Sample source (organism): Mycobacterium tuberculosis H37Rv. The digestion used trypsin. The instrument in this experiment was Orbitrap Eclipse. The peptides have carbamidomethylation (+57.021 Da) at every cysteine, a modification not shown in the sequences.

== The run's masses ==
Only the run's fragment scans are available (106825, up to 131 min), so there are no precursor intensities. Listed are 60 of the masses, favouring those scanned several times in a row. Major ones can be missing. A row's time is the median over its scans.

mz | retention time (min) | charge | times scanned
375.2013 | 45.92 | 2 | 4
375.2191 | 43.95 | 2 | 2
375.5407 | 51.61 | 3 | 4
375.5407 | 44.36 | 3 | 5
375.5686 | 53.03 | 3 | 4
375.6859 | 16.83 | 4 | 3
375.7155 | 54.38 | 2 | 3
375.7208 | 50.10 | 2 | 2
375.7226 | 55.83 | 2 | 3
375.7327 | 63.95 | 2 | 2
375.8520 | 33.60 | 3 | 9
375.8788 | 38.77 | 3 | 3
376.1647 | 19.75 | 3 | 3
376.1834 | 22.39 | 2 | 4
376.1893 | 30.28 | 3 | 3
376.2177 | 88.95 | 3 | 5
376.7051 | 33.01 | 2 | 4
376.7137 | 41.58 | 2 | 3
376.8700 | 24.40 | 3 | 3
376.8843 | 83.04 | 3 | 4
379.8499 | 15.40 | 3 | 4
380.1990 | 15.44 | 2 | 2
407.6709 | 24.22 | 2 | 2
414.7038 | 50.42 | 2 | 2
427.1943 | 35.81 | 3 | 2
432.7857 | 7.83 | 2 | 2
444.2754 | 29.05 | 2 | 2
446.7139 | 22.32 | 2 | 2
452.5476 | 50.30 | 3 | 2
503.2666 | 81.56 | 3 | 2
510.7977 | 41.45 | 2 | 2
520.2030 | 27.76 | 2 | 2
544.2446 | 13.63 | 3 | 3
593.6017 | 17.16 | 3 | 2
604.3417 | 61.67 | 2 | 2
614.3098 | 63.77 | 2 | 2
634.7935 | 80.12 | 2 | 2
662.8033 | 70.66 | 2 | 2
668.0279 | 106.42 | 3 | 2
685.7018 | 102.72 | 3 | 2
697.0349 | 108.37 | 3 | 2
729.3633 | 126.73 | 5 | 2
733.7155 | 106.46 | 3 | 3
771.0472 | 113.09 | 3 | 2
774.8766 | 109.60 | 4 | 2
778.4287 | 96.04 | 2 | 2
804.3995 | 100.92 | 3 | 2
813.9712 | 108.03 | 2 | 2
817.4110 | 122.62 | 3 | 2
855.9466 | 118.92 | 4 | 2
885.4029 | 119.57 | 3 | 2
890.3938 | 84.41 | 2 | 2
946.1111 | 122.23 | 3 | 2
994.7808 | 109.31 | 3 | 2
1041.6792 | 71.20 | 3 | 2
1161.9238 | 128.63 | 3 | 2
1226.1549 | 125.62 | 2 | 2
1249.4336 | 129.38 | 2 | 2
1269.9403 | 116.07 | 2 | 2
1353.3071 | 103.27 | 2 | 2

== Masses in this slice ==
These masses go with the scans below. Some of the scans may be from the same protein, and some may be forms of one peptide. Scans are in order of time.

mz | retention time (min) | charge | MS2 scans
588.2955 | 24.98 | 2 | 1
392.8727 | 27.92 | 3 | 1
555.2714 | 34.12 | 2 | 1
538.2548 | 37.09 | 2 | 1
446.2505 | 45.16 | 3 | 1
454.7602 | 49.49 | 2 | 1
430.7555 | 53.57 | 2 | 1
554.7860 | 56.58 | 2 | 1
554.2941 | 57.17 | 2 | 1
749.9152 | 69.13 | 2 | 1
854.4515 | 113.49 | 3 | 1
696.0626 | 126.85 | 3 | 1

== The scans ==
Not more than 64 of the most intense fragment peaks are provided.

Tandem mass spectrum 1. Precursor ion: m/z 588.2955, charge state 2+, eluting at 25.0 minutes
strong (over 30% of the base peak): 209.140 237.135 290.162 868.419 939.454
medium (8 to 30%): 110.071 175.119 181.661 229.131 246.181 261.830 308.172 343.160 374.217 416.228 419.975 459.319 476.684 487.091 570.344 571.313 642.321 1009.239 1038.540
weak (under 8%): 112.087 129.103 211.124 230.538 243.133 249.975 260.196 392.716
Top hit: HVAPEPEPSGR
Confidence: secure, 99%
Matched peaks: imm. H (110.071), imm. R-NH3 (112.087), y(1) (175.119), a(2) (209.140), b(2) (237.135), b(3)-H2O (290.162), b(3) (308.172), y(4) (416.228), y(6) (642.321), y(8) (868.419), y(9) (939.454)

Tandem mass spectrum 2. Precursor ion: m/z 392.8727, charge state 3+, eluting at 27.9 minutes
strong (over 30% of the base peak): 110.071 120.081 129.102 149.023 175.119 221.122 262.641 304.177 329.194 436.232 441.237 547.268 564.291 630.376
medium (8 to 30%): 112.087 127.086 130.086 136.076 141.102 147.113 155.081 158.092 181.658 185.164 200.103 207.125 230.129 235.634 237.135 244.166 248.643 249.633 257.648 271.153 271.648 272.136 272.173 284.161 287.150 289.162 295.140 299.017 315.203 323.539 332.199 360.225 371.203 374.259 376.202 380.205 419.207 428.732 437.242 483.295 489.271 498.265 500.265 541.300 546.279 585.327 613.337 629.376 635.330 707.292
Top hit: FRHTAQFNR
Confidence: secure, 99%
Matched peaks: imm. H (110.071), imm. R-NH3 (112.087), imm. F (120.081), y(1)-NH3 (158.092), y(1) (175.119), internal AQ (200.103), b(3)++ (221.122), b(4)-H2O++ (262.641), y(2)-H2O (271.153), b(4)++ (271.648), y(2)-NH3 (272.136), b(2)-NH3 (287.150), y(2) (289.162), b(2) (304.177), y(3)-NH3 (419.207), y(3) (436.232), b(3) (441.237), y(4)-H2O (546.279), y(4)-NH3 (547.268), y(4) (564.291), y(5) (635.330)

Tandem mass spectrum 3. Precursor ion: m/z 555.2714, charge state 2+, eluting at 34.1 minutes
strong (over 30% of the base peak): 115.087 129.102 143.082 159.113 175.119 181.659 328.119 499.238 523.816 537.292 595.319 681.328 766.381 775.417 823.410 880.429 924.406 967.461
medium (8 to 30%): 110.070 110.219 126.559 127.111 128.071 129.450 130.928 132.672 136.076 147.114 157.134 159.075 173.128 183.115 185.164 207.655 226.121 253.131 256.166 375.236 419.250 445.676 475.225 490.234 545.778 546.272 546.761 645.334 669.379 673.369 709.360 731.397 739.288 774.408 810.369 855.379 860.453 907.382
Top hit: AASGGGNGYSLR
Confidence: secure, 99%
Matched peaks: a(2) (115.087), imm. Y (136.076), b(2) (143.082), y(1) (175.119), y(3) (375.236), y(10)-H2O++ (475.225), parent-NH3++ (546.761), y(5) (595.319), y(6) (709.360), y(7) (766.381), y(8) (823.410), y(9) (880.429), y(10) (967.461)

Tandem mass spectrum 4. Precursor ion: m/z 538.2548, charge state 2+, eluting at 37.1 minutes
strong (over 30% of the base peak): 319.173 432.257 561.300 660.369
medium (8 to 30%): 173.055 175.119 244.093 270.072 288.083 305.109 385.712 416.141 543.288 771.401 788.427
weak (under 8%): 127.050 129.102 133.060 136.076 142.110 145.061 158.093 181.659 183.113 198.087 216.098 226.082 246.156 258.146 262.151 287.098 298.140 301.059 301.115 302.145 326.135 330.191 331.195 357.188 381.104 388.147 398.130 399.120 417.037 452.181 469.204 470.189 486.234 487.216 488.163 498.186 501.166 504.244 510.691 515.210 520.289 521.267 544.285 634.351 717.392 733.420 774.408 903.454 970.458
Top hit: DGDQVELGSR
Confidence: secure, 99%
Matched peaks: a(2) (145.061), y(1)-NH3 (158.093), b(2) (173.055), y(1) (175.119), internal DQ-CO (216.098), internal DQ (244.093), internal LGS (258.146), y(2) (262.151), b(3)-H2O (270.072), b(3) (288.083), internal GDQ (301.115), y(3)-NH3 (302.145), y(3) (319.173), y(7)-H2O++ (385.712), a(4) (388.147), b(4)-H2O (398.130), b(4) (416.141), y(4) (432.257), a(5) (487.216), b(5)-NH3 (498.186), b(5) (515.210), y(5)-H2O (543.288), y(5) (561.300), y(6) (660.369), y(7)-NH3 (771.401), y(7) (788.427), y(8) (903.454)

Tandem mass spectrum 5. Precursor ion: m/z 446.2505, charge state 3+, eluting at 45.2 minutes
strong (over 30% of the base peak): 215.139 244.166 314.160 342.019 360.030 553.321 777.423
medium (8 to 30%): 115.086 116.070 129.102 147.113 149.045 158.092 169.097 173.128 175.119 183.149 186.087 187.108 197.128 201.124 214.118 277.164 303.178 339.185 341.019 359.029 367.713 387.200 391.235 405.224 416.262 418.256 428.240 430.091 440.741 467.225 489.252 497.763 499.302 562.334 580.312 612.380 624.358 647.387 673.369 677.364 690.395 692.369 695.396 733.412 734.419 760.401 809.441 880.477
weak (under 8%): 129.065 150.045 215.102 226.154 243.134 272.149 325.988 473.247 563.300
Top hit: QGITEAALHIAGR
Confidence: favoured, 80%
Close rivals: another sequence or form [outside chance, 20%]
Matched peaks: a(2) (158.092), y(1) (175.119), b(2) (186.087), y(5)++ (277.164), y(3) (303.178), y(4) (416.262), y(5) (553.321)
Likely co-fragmented peptide: EIVNANAAHLQR (3+, m/z 445.91): b(2) (243.134), y(5) (624.358), y(6) (695.396), y(7) (809.441), y(8) (880.477)

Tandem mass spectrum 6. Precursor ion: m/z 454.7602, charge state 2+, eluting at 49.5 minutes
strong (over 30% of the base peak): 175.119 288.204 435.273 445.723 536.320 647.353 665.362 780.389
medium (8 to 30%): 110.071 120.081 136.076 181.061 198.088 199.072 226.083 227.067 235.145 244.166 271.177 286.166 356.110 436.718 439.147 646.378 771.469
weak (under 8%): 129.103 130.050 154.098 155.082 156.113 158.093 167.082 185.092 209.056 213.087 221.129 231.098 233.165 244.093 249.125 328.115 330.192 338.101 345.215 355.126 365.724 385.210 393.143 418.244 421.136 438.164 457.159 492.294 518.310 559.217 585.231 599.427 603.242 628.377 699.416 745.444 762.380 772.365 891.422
Top hit: YVSLTTPK
Confidence: favoured, 70%
Close rivals: SRQTFLR at M+1 [outside chance, 10%]; another sequence or form [outside chance, 20%]
Matched peaks for the leading candidate: y(1)-H2O (129.103), imm. Y (136.076), a(2) (235.145), y(2) (244.166), y(3) (345.215), y(6) (646.378), y(7) (745.444)

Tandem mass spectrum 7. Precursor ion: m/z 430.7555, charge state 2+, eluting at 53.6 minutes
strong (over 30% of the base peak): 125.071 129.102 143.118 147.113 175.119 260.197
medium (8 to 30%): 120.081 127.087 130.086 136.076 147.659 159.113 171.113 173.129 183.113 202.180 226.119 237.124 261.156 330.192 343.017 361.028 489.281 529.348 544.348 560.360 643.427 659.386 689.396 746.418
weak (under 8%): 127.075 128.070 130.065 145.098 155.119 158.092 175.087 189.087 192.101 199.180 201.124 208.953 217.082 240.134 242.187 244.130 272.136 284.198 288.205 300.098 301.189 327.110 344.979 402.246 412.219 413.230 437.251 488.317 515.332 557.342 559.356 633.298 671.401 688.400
Top hit: LSGLSINR at M+1
Confidence: secure, 98%
Matched peaks: y(1)-NH3 (158.092), a(2) (173.129), y(1) (175.119), b(2)-H2O (183.113), b(2) (201.124), b(3)-H2O (240.134), y(2)-NH3 (272.136), y(6)++ (330.192), y(3) (402.246), y(4) (489.281), y(6) (659.386), y(7) (746.418)

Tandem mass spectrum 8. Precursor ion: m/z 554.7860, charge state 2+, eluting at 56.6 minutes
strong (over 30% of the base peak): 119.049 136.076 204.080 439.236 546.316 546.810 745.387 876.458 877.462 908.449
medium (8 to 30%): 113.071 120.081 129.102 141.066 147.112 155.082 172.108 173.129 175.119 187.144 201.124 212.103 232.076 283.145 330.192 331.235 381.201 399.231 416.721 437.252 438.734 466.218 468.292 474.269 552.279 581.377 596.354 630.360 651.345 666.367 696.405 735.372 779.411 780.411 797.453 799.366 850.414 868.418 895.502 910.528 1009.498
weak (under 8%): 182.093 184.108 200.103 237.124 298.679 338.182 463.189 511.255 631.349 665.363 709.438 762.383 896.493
Top hit: VTYN[Deamidated]GVEIGR
Confidence: secure, 99%
Matched peaks: imm. Y (136.076), a(2) (173.129), y(1) (175.119), b(2) (201.124), y(4) (474.269), y(6) (630.360), y(7) (745.387), y(8) (908.449), y(9) (1009.498)

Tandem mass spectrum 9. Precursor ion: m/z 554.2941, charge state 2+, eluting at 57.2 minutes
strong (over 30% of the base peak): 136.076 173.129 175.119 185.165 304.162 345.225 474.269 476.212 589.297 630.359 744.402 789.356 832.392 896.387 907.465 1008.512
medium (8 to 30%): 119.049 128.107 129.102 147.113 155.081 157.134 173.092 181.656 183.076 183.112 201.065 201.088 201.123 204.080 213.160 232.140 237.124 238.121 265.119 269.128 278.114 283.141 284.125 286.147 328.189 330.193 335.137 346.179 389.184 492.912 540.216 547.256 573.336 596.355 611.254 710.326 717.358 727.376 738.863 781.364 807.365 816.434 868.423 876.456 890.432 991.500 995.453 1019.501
Relative to scan 8, the neutral mass is about 0.98 Da lighter. Recurring here: scan 8's b(2), y(1), y(4) and y(6). Moved by the same mass: scan 8's y(7) to 744.402, y(8) to 907.465, y(9) to 1008.512.
Top hit: VTYNGVEIGR
Confidence: secure, 99%
Matched peaks: imm. Y (136.076), a(2) (173.129), y(1) (175.119), b(2)-H2O (183.112), b(2) (201.123), y(2) (232.140), internal YNG (335.137), y(3) (345.225), b(3)-H2O (346.179), y(4) (474.269), y(5) (573.336), y(6) (630.359), y(7)-NH3 (727.376), y(7) (744.402), b(8) (876.456), y(8)-NH3 (890.432), y(8) (907.465), y(9) (1008.512)
Likely co-fragmented peptide: LVDAVAM[Oxidation]MDK (2+, m/z 554.77): y(1) (147.113), b(2) (213.160), b(3) (328.189), y(4) (540.216), y(5) (611.254), y(6) (710.326), y(7) (781.364), y(8) (896.387), y(9) (995.453)

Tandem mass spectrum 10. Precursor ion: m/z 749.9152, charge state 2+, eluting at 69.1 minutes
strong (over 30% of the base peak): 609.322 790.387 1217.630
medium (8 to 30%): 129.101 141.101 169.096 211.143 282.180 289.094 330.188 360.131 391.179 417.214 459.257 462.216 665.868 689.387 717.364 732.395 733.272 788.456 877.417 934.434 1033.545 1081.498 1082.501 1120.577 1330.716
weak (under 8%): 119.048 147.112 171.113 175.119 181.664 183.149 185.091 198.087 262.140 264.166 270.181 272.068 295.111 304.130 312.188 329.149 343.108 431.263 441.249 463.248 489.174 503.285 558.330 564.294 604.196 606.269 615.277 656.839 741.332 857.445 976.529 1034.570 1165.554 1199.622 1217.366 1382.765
Top hit: APLPSGSTVSVQISR
Confidence: secure, 99%
Matched peaks: a(2) (141.101), b(2) (169.096), y(1) (175.119), internal PL-CO (183.149), internal PS (185.091), internal PL (211.143), b(3)-H2O (264.166), b(3) (282.180), y(4) (503.285), y(12)++ (609.322), y(13)++ (665.868), y(6) (689.387), y(7) (788.456), y(9) (976.529), y(10) (1033.545), y(11) (1120.577), y(12)-H2O (1199.622), y(12) (1217.630), y(13) (1330.716)
Likely co-fragmented peptide: IGVM[Oxidation]FGSPETTTGGK (2+, m/z 749.37): y(1) (147.112), b(2) (171.113), b(3) (270.181), b(4) (417.214), y(5) (463.248), y(6) (564.294), y(8) (790.387), y(9) (877.417), y(10) (934.434), y(11) (1081.498)

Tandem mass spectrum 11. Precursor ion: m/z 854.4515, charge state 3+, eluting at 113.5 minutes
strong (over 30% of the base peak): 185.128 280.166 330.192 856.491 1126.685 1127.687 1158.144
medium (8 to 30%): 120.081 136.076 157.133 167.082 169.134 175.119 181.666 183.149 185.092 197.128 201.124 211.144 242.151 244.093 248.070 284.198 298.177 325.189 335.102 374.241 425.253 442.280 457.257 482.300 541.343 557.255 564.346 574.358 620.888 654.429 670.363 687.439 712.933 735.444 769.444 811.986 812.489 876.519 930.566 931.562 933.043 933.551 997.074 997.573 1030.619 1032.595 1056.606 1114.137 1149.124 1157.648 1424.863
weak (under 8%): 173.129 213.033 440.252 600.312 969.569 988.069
Top hit: SCSYAQLERPLTVSLSDIVPGLR
Confidence: secure, 99%
Matched peaks: imm. Y (136.076), y(1) (175.119), b(2) (248.070), b(3) (335.102), y(4)-NH3 (425.253), y(4) (442.280), y(5) (541.343), y(6) (654.429), y(7) (769.444), y(15)++ (811.986), y(15)++ isotope (812.489), y(8) (856.491), y(16)++ (876.519), y(17)++ (933.043), y(17)++ isotope (933.551), y(9) (969.569), y(18)-H2O++ (988.069), y(18)++ (997.074), y(18)++ isotope (997.573), y(19)++ (1032.595), y(10) (1056.606), y(20)++ (1114.137), y(21)-NH3++ (1149.124), y(21)++ (1157.648), y(21)++ isotope (1158.144)

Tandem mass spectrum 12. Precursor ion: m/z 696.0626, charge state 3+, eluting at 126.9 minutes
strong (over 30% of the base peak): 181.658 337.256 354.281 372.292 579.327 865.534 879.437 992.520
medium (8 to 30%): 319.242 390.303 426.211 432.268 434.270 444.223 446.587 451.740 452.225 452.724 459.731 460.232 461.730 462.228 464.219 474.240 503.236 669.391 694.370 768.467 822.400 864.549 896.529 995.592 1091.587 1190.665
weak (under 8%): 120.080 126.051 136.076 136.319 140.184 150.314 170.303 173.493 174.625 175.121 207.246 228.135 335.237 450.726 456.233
Top hit: VTGIGQLVQVVLGQDFSAVR
Confidence: probable, 90%
Matched peaks: imm. F (120.080), y(1) (175.121), internal GIG (228.135), y(5) (579.327), b(7) (669.391), b(8) (768.467), y(8) (879.437), b(9) (896.529), y(9) (992.520), b(10) (995.592), y(10) (1091.587), y(11) (1190.665)

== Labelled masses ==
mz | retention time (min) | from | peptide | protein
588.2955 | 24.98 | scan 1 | HVAPEPEPSGR | Conserved protein (I6WZI4)
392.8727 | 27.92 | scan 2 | FRHTAQFNR | ligC
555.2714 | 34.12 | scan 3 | AASGGGNGYSLR | mce1A
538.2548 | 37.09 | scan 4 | DGDQVELGSR | ligC
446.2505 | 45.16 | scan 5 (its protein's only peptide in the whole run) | QGITEAALHIAGR (uncertain) | Uncharacterized protein (A0A0U0RBY4), if the peptide is right (rests on one peptide)
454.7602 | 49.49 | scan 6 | YVSLTTPK (uncertain) | mce1A, if the peptide is right
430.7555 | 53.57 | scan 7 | LSGLSINR at M+1 | Conserved protein (I6WZI4)
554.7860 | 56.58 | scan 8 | VTYN[Deamidated]GVEIGR | mce1A
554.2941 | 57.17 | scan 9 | VTYNGVEIGR | mce1A
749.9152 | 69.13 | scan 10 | APLPSGSTVSVQISR | Conserved protein (I6WZI4)
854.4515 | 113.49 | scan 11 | SCSYAQLERPLTVSLSDIVPGLR | ligC
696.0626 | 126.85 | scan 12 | VTGIGQLVQVVLGQDFSAVR | Conserved protein (I6WZI4)

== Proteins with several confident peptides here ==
- Scans 1, 7, 10 and 12: 4 peptides of Conserved protein (Rv0822c, I6WZI4). These scans cover residues 74-84, 337-344 and 626-660 of its 684 residues.
- Scans 2, 4 and 11: 3 peptides of DNA ligase C (ligC, L0TDE1). These scans cover residues 40-49, 319-327 and 336-358 of its 358 residues.
- Scans 3, 8 and 9: 2 peptides of Mce-family protein Mce1A (mce1A, Q79FZ9). These scans cover residues 64-73 and 311-322 of its 454 residues. Scan 6 may belong here too.